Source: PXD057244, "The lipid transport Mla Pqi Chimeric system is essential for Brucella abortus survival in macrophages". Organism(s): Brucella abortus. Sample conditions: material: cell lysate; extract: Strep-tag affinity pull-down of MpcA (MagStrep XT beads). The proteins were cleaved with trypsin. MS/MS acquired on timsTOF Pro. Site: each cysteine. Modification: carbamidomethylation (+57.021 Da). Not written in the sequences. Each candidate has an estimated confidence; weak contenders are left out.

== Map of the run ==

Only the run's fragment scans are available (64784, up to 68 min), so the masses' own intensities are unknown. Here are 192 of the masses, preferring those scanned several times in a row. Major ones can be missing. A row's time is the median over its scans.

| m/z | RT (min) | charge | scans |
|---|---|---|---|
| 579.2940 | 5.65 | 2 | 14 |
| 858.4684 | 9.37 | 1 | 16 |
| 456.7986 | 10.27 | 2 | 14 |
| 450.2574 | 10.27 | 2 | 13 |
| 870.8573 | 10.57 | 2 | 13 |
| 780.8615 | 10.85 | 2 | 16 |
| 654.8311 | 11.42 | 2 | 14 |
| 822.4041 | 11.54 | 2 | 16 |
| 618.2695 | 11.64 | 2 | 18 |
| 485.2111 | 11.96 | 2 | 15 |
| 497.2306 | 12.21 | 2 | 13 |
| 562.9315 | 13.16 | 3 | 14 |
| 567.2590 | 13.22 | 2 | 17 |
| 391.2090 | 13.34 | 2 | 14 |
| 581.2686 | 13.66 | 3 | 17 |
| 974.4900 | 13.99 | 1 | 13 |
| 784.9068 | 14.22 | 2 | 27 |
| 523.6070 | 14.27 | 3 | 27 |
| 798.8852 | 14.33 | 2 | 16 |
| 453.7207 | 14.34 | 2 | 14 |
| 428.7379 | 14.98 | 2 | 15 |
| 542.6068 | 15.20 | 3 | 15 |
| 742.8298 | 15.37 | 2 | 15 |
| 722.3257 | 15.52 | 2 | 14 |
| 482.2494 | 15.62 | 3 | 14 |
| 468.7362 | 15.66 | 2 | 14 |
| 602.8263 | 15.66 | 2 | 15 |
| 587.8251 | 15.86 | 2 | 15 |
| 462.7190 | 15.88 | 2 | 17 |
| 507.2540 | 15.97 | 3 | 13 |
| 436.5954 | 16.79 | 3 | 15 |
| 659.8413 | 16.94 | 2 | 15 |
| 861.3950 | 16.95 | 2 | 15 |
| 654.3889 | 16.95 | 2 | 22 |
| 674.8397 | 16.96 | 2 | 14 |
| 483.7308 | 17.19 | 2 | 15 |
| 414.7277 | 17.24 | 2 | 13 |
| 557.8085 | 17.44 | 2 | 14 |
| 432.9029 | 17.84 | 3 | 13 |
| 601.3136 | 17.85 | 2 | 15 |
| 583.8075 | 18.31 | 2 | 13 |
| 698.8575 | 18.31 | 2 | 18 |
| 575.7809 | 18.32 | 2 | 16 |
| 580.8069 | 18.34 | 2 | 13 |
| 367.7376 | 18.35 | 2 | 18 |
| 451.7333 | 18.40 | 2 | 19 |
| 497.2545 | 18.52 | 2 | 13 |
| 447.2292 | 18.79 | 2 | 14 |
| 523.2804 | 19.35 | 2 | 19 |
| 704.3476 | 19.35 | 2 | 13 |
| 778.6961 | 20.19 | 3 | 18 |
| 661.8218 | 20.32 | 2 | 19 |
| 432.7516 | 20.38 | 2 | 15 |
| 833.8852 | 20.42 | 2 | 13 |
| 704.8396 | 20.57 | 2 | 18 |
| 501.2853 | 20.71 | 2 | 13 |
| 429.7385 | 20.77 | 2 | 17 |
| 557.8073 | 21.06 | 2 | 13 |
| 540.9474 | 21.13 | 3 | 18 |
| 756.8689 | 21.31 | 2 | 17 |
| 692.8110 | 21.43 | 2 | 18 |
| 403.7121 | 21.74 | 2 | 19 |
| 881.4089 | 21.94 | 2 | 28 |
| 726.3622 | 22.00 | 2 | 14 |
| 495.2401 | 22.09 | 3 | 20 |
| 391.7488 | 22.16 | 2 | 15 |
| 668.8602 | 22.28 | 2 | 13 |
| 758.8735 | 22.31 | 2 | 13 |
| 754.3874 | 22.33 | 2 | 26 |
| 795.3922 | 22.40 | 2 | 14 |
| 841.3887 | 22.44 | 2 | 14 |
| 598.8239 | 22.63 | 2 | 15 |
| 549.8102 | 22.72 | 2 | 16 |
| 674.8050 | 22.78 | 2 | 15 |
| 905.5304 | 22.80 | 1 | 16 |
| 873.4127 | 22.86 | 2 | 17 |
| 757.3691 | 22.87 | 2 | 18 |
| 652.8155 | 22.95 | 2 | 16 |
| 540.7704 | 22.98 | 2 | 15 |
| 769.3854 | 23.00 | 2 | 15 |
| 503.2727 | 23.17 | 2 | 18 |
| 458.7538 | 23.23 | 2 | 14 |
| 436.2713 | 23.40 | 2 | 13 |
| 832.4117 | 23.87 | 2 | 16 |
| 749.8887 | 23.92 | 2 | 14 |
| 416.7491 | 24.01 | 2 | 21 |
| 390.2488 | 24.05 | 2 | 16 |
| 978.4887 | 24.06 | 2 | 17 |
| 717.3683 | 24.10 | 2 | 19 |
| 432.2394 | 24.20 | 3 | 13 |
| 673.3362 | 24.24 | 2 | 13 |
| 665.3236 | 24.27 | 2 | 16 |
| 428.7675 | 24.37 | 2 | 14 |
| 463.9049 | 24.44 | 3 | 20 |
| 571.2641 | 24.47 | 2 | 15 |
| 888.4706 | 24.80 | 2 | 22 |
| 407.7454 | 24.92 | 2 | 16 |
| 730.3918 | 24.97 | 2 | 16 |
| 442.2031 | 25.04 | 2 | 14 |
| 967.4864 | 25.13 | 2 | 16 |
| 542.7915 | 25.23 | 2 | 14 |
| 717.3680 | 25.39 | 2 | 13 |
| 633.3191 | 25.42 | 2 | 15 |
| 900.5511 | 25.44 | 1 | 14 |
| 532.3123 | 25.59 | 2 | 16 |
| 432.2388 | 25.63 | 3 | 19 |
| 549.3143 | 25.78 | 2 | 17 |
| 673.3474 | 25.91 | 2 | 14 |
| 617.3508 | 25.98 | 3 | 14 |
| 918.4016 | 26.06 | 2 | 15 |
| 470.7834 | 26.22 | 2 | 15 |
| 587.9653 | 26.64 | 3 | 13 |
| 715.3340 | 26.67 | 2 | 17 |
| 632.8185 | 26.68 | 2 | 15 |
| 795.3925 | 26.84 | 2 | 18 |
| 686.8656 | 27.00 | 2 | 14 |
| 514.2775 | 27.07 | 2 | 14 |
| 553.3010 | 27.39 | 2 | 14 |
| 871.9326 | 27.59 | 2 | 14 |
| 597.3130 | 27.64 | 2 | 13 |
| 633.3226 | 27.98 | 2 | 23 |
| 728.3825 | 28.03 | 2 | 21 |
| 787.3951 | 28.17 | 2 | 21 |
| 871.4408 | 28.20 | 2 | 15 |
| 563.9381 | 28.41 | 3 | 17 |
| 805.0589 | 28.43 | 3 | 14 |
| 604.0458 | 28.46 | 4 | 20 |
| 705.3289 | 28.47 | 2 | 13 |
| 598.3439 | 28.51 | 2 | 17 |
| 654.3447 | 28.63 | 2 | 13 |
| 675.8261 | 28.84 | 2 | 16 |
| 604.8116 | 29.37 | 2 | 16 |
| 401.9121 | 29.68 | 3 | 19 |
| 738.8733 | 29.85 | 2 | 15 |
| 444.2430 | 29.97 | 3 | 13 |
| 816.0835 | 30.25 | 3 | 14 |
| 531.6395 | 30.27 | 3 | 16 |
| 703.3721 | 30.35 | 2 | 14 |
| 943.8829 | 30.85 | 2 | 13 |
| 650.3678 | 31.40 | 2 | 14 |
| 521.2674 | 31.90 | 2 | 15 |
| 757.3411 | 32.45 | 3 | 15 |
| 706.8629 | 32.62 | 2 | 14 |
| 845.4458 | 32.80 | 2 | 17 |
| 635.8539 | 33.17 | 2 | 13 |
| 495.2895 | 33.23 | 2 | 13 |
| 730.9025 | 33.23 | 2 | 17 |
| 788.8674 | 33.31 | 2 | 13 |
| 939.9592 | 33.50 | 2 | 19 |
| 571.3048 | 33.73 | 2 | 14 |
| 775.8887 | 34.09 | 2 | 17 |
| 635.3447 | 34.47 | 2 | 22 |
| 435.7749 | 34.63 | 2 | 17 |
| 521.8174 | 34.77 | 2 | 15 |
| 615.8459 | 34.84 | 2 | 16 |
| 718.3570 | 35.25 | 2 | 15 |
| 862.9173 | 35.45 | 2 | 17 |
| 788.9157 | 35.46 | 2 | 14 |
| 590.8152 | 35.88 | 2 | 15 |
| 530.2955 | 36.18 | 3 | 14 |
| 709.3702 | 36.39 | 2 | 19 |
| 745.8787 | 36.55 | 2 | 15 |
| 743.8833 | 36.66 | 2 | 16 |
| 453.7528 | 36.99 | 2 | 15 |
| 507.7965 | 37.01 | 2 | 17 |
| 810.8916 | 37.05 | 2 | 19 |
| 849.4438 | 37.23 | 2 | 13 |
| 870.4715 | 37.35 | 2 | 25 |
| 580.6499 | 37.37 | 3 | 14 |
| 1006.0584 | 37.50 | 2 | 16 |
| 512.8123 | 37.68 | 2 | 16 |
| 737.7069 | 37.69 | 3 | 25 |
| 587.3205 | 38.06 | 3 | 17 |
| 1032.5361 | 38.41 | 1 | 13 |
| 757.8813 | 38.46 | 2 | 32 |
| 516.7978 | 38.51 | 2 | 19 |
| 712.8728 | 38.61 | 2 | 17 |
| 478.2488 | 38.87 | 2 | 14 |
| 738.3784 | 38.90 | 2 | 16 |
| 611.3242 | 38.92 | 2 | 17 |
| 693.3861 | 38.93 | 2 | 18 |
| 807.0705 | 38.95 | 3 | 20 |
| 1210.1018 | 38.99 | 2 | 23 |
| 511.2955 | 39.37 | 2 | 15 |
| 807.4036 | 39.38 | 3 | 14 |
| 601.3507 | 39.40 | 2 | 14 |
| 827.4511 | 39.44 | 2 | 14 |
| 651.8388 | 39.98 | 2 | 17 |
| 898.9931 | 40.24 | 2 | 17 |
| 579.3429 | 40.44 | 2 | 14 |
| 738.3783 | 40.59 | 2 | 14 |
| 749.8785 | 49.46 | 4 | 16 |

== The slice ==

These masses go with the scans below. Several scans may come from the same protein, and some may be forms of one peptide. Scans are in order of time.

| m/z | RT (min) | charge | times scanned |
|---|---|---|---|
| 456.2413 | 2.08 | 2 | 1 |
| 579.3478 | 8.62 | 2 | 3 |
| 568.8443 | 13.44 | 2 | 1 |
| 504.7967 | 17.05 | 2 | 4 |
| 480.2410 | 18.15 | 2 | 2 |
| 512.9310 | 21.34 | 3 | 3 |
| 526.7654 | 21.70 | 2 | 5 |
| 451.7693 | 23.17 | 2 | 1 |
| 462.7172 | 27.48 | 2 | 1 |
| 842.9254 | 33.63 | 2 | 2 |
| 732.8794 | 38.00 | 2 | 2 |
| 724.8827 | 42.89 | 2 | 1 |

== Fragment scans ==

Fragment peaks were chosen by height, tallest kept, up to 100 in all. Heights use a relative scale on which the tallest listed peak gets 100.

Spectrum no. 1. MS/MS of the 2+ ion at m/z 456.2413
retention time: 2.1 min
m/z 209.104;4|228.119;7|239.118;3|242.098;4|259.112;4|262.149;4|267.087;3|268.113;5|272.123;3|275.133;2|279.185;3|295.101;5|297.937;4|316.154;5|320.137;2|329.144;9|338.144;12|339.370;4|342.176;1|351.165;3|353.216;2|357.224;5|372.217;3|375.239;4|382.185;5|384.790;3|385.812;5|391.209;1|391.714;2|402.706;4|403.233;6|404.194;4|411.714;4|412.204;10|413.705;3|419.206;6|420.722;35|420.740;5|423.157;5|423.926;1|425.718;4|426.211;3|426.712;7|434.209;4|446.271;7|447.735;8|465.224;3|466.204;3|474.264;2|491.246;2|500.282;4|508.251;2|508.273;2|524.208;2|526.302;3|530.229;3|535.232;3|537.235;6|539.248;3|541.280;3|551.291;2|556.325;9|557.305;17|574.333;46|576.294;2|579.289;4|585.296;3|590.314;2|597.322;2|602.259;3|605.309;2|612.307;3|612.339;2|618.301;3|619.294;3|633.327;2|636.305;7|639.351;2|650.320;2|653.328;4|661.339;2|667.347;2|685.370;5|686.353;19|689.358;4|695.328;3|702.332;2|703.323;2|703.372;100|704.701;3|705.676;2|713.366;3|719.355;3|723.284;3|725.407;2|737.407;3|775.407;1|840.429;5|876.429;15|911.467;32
Peak annotations: [(209.104, "b2"), (262.149, "y2"), (320.137, "b3-H2O"), (329.144, "int EQA"), (338.144, "b3"), (357.224, "y3-H2O"), (375.239, "y3"), (411.714, "y7-H2O^2"), (412.204, "y7-NH3^2"), (420.722, "y7^2"), (446.271, "y4"), (466.204, "b4"), (537.235, "b5"), (556.325, "y5-H2O"), (557.305, "y5-NH3"), (574.333, "y5"), (650.320, "b6"), (685.370, "y6-H2O"), (686.353, "y6-NH3"), (703.372, "y6"), (719.355, "b7-H2O"), (840.429, "y7"), (911.467, "p")]
Assignment: AHEQALSR (99%)
From: Methylglyoxal synthase (mgsA, P0CB36)

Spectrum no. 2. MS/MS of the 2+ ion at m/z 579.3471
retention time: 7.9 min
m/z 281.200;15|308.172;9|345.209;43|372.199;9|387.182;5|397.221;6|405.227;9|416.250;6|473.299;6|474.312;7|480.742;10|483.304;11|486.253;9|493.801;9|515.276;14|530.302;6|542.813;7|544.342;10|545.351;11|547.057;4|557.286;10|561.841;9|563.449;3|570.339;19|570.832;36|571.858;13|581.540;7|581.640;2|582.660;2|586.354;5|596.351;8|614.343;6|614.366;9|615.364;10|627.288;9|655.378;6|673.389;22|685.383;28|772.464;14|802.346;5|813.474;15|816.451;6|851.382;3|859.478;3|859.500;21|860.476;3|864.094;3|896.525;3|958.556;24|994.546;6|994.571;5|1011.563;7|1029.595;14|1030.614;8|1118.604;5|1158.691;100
Peak annotations: -
Assignment: not identified

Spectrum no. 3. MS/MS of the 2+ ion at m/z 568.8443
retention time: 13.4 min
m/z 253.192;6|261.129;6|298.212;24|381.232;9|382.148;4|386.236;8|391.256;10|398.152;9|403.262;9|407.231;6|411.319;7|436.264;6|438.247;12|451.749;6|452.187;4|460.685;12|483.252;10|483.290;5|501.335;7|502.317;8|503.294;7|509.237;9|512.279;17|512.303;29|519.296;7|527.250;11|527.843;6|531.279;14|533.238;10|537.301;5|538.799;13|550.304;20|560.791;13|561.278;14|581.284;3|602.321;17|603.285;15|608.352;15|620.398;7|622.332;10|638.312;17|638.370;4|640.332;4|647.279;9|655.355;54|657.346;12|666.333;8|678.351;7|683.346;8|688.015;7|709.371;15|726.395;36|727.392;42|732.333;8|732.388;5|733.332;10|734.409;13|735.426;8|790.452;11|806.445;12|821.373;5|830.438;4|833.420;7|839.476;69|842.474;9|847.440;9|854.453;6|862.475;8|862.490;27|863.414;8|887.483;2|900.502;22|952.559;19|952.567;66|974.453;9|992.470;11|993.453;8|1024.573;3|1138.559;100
Peak annotations: [(298.212, "b3"), (386.236, "y3-NH3"), (403.262, "y3"), (452.187, "int AHDQ"), (503.294, "y9-H2O^2"), (512.303, "y9^2"), (655.355, "y5"), (709.371, "y6-NH3"), (726.395, "y6"), (734.409, "b7"), (839.476, "y7"), (862.475, "b8"), (952.559, "y8")]
Assignment: IALIAHDQKK (99%)
From: Methylglyoxal synthase (mgsA, P0CB36)

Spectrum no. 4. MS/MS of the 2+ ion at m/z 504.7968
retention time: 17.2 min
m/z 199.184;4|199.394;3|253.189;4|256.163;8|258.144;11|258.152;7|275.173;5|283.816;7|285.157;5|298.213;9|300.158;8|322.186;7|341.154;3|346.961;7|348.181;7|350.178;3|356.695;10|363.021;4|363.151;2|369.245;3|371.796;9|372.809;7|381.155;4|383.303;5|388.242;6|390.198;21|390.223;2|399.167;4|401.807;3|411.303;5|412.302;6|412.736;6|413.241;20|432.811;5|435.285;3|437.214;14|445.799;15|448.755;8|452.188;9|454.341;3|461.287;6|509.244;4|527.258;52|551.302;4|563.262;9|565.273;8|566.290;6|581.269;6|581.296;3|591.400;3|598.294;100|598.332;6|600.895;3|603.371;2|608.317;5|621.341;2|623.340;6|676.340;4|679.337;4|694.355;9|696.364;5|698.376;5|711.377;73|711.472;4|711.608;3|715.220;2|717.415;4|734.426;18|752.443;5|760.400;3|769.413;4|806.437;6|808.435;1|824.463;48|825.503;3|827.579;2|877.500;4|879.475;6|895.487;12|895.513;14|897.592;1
Compared with scan 3, the neutral mass is about 128.09 Da lighter. Recurring here: that scan's b3. Moved by the same mass: that scan's y3 to 275.173 (y2 here), y5 to 527.258 (y4 here), y6 to 598.294 (y5 here), y7 to 711.377 (y6 here), y8 to 824.463 (y7 here).
Peak annotations: [(258.144, "y2-NH3"), (275.173, "y2"), (298.213, "b3"), (322.186, "int IAH"), (381.155, "int HDQ"), (383.303, "a4"), (390.198, "y3"), (411.303, "b4"), (412.736, "y7^2"), (437.214, "int IAHD"), (452.188, "int AHDQ"), (509.244, "y4-H2O"), (527.258, "y4"), (581.269, "y5-NH3"), (598.294, "y5"), (694.355, "y6-NH3"), (711.377, "y6"), (734.426, "b7"), (824.463, "y7"), (877.500, "y8-H2O")]
Assignment: IALIAHDQK (99%)
From: Methylglyoxal synthase (mgsA, P0CB36)

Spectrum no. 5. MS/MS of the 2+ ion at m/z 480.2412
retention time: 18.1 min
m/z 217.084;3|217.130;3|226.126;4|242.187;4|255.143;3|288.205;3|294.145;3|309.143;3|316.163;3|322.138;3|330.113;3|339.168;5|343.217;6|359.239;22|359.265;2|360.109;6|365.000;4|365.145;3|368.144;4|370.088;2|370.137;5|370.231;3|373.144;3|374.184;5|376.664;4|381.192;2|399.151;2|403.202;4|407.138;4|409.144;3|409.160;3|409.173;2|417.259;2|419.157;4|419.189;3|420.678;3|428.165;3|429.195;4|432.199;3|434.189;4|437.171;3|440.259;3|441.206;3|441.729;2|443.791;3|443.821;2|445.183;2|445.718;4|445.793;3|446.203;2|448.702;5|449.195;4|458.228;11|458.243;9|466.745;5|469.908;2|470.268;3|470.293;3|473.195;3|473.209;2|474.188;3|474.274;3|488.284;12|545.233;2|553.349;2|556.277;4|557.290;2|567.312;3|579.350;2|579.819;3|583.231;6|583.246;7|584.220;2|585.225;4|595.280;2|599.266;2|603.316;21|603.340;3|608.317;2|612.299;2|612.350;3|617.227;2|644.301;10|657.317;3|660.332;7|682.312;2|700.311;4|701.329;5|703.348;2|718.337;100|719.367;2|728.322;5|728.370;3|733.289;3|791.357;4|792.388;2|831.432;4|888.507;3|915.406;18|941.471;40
Peak annotations: [(339.168, "b3-H2O"), (359.239, "y3"), (470.268, "y4-H2O"), (488.284, "y4"), (583.231, "b5-H2O"), (584.220, "b5-NH3"), (603.316, "y5"), (718.337, "y6"), (831.432, "y7")]
Assignment: QIDDELAR (99%)
From: Transcription elongation factor (BruAb1_0578, Q57EH7)

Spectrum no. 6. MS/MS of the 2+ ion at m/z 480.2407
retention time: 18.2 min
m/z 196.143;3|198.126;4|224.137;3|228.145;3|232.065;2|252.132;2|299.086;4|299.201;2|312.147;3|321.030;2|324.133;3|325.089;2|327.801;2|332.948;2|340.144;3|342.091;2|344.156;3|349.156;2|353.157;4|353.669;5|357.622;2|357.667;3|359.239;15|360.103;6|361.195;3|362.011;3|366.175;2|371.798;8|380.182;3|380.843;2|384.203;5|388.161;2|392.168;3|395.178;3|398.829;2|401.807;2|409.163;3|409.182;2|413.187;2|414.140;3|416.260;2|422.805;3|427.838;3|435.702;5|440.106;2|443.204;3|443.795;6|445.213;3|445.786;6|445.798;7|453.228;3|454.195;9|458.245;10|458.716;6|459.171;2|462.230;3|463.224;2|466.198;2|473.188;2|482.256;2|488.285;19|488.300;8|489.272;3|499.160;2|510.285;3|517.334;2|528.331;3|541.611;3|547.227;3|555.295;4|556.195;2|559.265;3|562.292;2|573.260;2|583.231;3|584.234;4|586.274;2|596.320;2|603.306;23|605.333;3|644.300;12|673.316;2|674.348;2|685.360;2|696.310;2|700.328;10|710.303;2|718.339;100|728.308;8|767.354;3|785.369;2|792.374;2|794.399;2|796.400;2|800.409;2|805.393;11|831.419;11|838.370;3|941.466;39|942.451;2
The same precursor as scan 5 and at about the same time. The peaks in common include scan 5's y3, y4, y5, y6 and y7.
Peak annotations: [(224.137, "b2-H2O"), (228.145, "y2-H2O"), (340.144, "b3-NH3"), (342.091, "int DDE-H2O"), (359.239, "y3"), (360.103, "int DDE"), (454.195, "b4-H2O"), (473.188, "int IDDE"), (488.285, "y4"), (583.231, "b5-H2O"), (586.274, "y5-NH3"), (603.306, "y5"), (696.310, "b6-H2O"), (700.328, "y6-H2O"), (718.339, "y6"), (767.354, "b7-H2O"), (785.369, "b7"), (831.419, "y7")]
Assignment: QIDDELAR (90%)
From: Transcription elongation factor (BruAb1_0578, Q57EH7)

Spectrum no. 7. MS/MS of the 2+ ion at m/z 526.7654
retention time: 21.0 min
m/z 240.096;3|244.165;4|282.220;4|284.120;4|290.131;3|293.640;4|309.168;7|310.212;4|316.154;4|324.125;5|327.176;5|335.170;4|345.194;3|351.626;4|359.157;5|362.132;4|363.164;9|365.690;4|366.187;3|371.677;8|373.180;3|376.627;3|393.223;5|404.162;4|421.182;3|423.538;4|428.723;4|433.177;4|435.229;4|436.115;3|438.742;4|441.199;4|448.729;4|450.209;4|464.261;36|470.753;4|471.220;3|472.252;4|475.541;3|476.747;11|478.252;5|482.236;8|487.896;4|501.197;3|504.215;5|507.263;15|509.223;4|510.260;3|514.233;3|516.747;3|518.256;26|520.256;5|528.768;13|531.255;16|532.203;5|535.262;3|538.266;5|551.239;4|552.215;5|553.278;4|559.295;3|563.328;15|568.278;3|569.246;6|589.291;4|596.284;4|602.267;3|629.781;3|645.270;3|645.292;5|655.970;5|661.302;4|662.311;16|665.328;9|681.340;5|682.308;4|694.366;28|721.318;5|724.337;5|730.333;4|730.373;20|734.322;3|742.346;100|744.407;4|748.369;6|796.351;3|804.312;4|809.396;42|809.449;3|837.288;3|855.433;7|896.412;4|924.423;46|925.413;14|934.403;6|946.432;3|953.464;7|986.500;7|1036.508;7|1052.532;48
Peak annotations: [(359.157, "b3"), (393.223, "y3"), (464.261, "y4"), (563.328, "y5"), (694.366, "y6"), (809.396, "y7"), (924.423, "y8")]
Assignment: KDDMVAFAR (99%)
From: Methylglyoxal synthase (mgsA, P0CB36)

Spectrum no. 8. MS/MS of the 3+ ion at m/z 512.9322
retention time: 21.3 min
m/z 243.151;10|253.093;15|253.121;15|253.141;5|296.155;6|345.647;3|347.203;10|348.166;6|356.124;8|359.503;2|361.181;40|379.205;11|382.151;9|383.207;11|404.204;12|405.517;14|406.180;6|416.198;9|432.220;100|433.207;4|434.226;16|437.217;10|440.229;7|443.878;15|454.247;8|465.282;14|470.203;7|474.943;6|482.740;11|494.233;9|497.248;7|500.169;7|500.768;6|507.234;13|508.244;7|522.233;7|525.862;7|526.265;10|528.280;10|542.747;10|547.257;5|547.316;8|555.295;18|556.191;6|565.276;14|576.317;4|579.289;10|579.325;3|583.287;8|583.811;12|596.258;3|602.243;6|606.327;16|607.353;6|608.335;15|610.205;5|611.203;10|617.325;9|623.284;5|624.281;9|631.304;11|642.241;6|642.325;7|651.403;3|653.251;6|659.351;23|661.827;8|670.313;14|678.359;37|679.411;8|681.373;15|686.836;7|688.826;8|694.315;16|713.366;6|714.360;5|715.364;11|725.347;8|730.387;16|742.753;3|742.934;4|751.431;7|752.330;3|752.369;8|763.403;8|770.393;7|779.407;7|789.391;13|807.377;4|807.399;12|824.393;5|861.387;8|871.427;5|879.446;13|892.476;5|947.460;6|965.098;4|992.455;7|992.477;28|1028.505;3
Peak annotations: [(361.181, "y3"), (379.205, "b3"), (404.204, "b7^2"), (432.220, "y4"), (437.217, "int HDLA"), (494.233, "b4"), (528.280, "y5-NH3"), (617.325, "b12^2"), (642.325, "y6-NH3"), (659.351, "y6"), (678.359, "b6"), (713.366, "y7-NH3"), (730.387, "y7"), (779.407, "a7"), (789.391, "b7-H2O"), (807.399, "b7"), (992.477, "b9")]
Assignment: LQHDLAEANIAGER (98%)
From: Transcription elongation factor (BruAb1_0578, Q57EH7)

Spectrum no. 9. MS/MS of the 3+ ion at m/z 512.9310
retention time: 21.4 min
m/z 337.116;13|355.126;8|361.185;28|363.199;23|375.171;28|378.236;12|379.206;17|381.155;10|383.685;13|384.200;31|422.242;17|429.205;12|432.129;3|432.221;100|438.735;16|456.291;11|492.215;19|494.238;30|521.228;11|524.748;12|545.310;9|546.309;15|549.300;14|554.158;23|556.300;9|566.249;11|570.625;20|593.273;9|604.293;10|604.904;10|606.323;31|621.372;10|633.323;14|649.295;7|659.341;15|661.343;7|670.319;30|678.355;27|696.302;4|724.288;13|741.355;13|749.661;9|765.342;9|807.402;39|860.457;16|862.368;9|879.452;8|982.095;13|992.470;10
The same precursor as scan 8 and at about the same time. The peaks in common include scan 8's b3, b4, b6, b7, b9, y3, y4 and y6.
Peak annotations: [(361.185, "y3"), (379.206, "b3"), (381.155, "int QHD"), (432.221, "y4"), (494.238, "b4"), (545.310, "y5"), (659.341, "y6"), (661.343, "b6-NH3"), (678.355, "b6"), (807.402, "b7"), (992.470, "b9")]
Assignment: LQHDLAEANIAGER (99%)
From: Transcription elongation factor (BruAb1_0578, Q57EH7)

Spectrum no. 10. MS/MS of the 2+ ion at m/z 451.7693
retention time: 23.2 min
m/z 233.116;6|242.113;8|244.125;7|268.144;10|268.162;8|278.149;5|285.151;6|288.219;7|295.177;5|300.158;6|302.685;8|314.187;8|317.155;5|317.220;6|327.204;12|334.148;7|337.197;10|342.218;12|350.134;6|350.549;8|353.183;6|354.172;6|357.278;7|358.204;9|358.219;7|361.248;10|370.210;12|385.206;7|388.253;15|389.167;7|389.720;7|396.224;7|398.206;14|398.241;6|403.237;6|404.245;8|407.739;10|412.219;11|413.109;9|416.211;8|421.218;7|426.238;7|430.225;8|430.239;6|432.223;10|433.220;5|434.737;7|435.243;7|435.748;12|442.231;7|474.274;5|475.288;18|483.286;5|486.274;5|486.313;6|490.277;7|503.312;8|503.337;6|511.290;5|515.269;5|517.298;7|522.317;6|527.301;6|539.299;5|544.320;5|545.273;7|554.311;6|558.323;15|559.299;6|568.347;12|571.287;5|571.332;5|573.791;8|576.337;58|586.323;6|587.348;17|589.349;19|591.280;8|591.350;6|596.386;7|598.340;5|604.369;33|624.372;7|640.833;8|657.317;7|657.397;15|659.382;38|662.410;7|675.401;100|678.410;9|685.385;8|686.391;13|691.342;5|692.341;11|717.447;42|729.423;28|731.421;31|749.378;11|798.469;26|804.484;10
Peak annotations: [(317.220, "y3"), (327.204, "b3"), (388.253, "y4"), (475.288, "y5"), (558.323, "y6-H2O"), (576.337, "y6"), (586.323, "b6"), (657.397, "y7-H2O"), (675.401, "y7")]
Assignment: NLVTSAGLK (99%)
From: Transcription elongation factor (BruAb1_0578, Q57EH7)

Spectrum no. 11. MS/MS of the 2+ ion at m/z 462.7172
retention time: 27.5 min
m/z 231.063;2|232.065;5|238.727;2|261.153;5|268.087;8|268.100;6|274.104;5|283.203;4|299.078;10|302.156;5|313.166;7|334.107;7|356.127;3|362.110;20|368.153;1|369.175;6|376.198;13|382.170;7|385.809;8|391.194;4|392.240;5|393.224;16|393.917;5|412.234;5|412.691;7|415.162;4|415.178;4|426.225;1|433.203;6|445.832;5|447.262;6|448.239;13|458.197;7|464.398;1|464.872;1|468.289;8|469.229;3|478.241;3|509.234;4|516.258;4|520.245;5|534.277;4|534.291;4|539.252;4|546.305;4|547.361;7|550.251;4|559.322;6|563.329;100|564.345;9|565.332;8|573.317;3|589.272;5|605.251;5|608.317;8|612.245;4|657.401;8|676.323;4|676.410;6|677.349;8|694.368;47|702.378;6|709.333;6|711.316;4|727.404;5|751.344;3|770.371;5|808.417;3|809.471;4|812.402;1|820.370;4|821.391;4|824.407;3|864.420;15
Compared with scan 7, this peptide measures about 128.10 Da lighter. Shared peaks include scan 7's y3, y5 and y6. Shifted by that mass: scan 7's b3 to 231.063 (b2 here).
Peak annotations: [(231.063, "b2"), (302.156, "int MVA"), (334.107, "a3"), (376.198, "y3-NH3"), (393.224, "y3"), (546.305, "y5-NH3"), (563.329, "y5"), (677.349, "y6-NH3"), (694.368, "y6")]
Assignment: DDMVAFAR (90%)
From: Methylglyoxal synthase (mgsA, P0CB36)

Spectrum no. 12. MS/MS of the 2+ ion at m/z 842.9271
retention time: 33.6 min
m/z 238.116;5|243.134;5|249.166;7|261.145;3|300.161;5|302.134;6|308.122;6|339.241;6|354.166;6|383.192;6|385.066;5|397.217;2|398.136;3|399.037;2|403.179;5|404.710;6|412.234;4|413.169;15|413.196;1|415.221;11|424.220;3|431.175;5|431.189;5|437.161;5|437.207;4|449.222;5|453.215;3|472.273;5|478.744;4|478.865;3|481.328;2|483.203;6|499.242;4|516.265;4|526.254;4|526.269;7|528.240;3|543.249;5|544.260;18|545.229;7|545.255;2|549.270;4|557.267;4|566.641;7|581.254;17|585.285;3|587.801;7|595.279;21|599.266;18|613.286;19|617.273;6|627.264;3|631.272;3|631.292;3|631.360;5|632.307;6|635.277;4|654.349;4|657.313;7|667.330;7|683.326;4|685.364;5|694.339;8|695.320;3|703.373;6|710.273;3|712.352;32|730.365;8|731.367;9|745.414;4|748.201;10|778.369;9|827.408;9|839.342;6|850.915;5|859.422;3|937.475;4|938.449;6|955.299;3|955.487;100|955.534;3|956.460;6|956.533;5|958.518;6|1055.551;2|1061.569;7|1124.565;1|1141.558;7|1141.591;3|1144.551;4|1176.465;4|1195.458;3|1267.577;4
Peak annotations: [(302.134, "b3"), (403.179, "a4"), (413.169, "b4-H2O"), (415.221, "int TAEL"), (431.175, "b4"), (516.265, "a5"), (526.254, "b5-H2O"), (544.260, "b5"), (613.286, "b6-H2O"), (631.292, "b6"), (712.352, "b7-H2O"), (730.365, "b7"), (827.408, "b8"), (937.475, "y9-H2O"), (938.449, "y9-NH3"), (955.487, "y9"), (1124.565, "y11-NH3"), (1141.591, "y11")]
Assignment: ETAELSVPAPDSDVVR (90%)
From: Transcription elongation factor (BruAb1_0578, Q57EH7)

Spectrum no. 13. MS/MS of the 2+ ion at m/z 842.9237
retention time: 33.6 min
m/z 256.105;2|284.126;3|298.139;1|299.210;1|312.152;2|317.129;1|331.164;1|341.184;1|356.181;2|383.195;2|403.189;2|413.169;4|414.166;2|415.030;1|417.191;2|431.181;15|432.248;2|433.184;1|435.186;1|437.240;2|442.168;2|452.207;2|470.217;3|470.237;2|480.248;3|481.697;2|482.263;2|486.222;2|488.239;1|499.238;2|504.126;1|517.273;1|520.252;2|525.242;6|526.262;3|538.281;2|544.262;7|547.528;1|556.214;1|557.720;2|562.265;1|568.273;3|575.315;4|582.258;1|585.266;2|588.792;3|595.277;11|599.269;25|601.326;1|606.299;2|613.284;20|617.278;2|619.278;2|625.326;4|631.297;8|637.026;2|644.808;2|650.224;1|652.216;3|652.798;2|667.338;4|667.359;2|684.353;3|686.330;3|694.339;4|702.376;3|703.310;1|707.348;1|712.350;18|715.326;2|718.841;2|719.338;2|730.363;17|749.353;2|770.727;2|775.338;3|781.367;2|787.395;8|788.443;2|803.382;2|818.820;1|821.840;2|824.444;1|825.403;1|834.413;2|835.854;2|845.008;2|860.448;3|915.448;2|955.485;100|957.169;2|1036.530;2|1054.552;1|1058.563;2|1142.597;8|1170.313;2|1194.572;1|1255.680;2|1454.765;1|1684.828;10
The same precursor as scan 12 and at about the same time. The peaks in common include that scan's b4, b5, b6, b7 and y9.
Peak annotations: [(284.126, "b3-H2O"), (413.169, "b4-H2O"), (431.181, "b4"), (544.262, "b5"), (575.315, "y5"), (613.284, "b6-H2O"), (631.297, "b6"), (712.350, "b7-H2O"), (730.363, "b7"), (787.395, "y7"), (834.413, "p-NH3^2"), (955.485, "y9"), (1054.552, "y10")]
Assignment: ETAELSVPAPDSDVVR (90%)
From: Transcription elongation factor (BruAb1_0578, Q57EH7)

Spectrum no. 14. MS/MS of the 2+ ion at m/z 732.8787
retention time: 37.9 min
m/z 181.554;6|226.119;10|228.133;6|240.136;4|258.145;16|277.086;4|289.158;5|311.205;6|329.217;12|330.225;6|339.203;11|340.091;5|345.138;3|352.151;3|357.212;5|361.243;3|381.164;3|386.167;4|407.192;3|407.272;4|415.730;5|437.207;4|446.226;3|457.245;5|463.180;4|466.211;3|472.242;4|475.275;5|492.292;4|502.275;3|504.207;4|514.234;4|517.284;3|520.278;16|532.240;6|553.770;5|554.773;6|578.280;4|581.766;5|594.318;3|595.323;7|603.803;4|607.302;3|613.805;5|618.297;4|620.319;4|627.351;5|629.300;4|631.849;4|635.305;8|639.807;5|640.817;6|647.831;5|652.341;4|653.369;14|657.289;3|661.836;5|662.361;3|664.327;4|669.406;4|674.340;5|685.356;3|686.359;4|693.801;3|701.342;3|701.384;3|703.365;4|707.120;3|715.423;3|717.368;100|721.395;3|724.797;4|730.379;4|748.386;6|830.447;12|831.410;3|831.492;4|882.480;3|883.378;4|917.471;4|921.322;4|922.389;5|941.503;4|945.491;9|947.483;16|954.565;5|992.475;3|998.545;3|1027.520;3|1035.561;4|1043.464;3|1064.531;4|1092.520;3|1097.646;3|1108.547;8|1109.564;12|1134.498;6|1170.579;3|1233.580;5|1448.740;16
Peak annotations: [(240.136, "b3-H2O"), (258.145, "b3"), (289.158, "y2"), (329.217, "a4"), (339.203, "b4-H2O"), (357.212, "b4"), (407.192, "int GSVY"), (415.730, "y7^2"), (502.275, "b5-H2O"), (520.278, "b5"), (554.773, "y9^2"), (620.319, "y5"), (635.305, "b6"), (647.831, "y11^2"), (653.369, "y6-CH4SO"), (717.368, "y6"), (730.379, "b7-H2O"), (748.386, "b7"), (830.447, "y7"), (945.491, "y8"), (992.475, "b9"), (1108.547, "y9")]
Assignment: LGSVYDIPM(+15.99)ALNR (99%)
From: Methylglyoxal synthase (mgsA, P0CB36)

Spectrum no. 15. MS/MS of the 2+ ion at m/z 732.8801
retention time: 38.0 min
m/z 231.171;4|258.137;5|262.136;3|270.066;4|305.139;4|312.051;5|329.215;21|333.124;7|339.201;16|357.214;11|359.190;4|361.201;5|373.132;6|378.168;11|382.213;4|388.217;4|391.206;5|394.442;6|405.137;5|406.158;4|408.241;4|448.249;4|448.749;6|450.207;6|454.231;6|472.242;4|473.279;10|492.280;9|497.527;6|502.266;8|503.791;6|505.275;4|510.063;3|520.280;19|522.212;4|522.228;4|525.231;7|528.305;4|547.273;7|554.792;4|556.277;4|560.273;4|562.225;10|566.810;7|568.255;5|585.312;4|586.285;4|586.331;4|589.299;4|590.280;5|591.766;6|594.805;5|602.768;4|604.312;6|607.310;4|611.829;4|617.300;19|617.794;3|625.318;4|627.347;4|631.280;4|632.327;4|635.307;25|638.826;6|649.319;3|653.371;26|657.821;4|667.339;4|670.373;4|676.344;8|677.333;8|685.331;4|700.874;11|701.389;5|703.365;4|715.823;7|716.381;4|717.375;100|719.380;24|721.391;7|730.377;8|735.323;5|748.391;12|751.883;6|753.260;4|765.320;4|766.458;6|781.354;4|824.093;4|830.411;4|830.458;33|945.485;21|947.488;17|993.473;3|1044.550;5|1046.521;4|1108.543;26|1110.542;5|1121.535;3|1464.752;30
Same precursor as scan 14 and at about the same time. Recurring here: scan 14's b4, b5, b6, b7, y6, y7, y8 and y9.
Peak annotations: [(339.201, "b4-H2O"), (357.214, "b4"), (359.190, "y6^2"), (378.168, "int VYD"), (492.280, "a5"), (502.266, "b5-H2O"), (520.280, "b5"), (604.312, "y10^2"), (607.310, "a6"), (617.300, "b6-H2O"), (635.307, "b6"), (638.826, "y11-H2O^2"), (653.371, "y6-CH4SO"), (667.339, "y12-H2O^2"), (676.344, "y12^2"), (717.375, "y6"), (730.377, "b7-H2O"), (748.391, "b7"), (766.458, "y7-CH4SO"), (830.458, "y7"), (945.485, "y8"), (1044.550, "y9-CH4SO"), (1108.543, "y9"), (1464.752, "p")]
Assignment: LGSVYDIPM(+15.99)ALNR (99%)
From: Methylglyoxal synthase (mgsA, P0CB36)

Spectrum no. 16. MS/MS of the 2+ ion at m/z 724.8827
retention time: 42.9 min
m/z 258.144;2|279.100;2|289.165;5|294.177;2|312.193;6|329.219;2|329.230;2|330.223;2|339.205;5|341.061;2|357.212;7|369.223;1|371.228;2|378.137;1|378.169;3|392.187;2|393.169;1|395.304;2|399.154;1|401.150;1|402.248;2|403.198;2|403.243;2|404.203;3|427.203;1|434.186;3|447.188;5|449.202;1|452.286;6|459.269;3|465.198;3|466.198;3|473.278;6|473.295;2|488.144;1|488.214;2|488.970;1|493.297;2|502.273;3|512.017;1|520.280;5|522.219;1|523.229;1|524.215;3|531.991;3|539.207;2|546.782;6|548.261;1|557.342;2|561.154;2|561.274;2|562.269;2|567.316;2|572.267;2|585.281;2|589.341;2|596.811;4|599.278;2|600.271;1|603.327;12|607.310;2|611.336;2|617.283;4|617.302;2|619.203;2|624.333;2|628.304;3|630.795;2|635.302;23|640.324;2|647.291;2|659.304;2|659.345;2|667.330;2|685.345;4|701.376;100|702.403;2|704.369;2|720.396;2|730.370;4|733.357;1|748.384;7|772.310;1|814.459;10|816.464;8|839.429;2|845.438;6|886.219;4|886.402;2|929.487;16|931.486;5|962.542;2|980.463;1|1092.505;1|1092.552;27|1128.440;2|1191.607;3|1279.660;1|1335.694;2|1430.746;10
Compared with scan 14, the neutral mass is about 15.99 Da lighter. Recurring here: that scan's b3, b4, b5, b6, b7 and y2. Moved by the same mass, divided by the ion's charge: that scan's y6 to 701.376, y7 to 814.459, y8 to 929.487, y9 to 1092.552, y9^2 to 546.782.
Peak annotations: [(258.144, "b3"), (289.165, "y2"), (329.219, "a4"), (339.205, "b4-H2O"), (357.212, "b4"), (402.248, "y3"), (465.198, "int SVYD"), (473.278, "y4"), (502.273, "b5-H2O"), (520.280, "b5"), (546.782, "y9^2"), (607.310, "a6"), (617.302, "b6-H2O"), (635.302, "b6"), (659.345, "y12-H2O^2"), (701.376, "y6"), (720.396, "a7"), (730.370, "b7-H2O"), (748.384, "b7"), (814.459, "y7"), (845.438, "b8"), (929.487, "y8"), (1092.552, "y9"), (1191.607, "y10"), (1335.694, "y12")]
Assignment: LGSVYDIPMALNR (99%)
From: Methylglyoxal synthase (mgsA, P0CB36)

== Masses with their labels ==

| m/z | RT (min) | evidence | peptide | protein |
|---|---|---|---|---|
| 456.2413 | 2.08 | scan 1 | AHEQALSR | mgsA |
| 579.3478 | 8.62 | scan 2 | unassigned | - |
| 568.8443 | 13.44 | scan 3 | IALIAHDQKK | mgsA |
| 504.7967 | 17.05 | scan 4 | IALIAHDQK | mgsA |
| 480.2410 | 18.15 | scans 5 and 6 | QIDDELAR | Transcription elongation factor (Q57EH7) |
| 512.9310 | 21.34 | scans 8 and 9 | LQHDLAEANIAGER | Transcription elongation factor (Q57EH7) |
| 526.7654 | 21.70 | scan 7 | KDDMVAFAR | mgsA |
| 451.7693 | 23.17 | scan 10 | NLVTSAGLK | Transcription elongation factor (Q57EH7) |
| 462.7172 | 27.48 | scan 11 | DDMVAFAR | mgsA |
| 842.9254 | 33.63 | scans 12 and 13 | ETAELSVPAPDSDVVR | Transcription elongation factor (Q57EH7) |
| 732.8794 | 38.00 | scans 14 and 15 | LGSVYDIPM(+15.99)ALNR | mgsA |
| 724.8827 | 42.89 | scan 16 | LGSVYDIPMALNR | mgsA |

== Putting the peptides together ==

- Scans 1, 3, 4, 7, 11, 14, 15 and 16: 6 peptides of Methylglyoxal synthase (mgsA, P0CB36). These scans cover residues 7-32 and 102-114 of its 125 residues.
- Scans 5, 6, 8, 9, 10, 12 and 13: 4 peptides of Transcription elongation factor (BruAb1_0578, Q57EH7). These scans cover residues 26-56 and 74-89 of its 156 residues.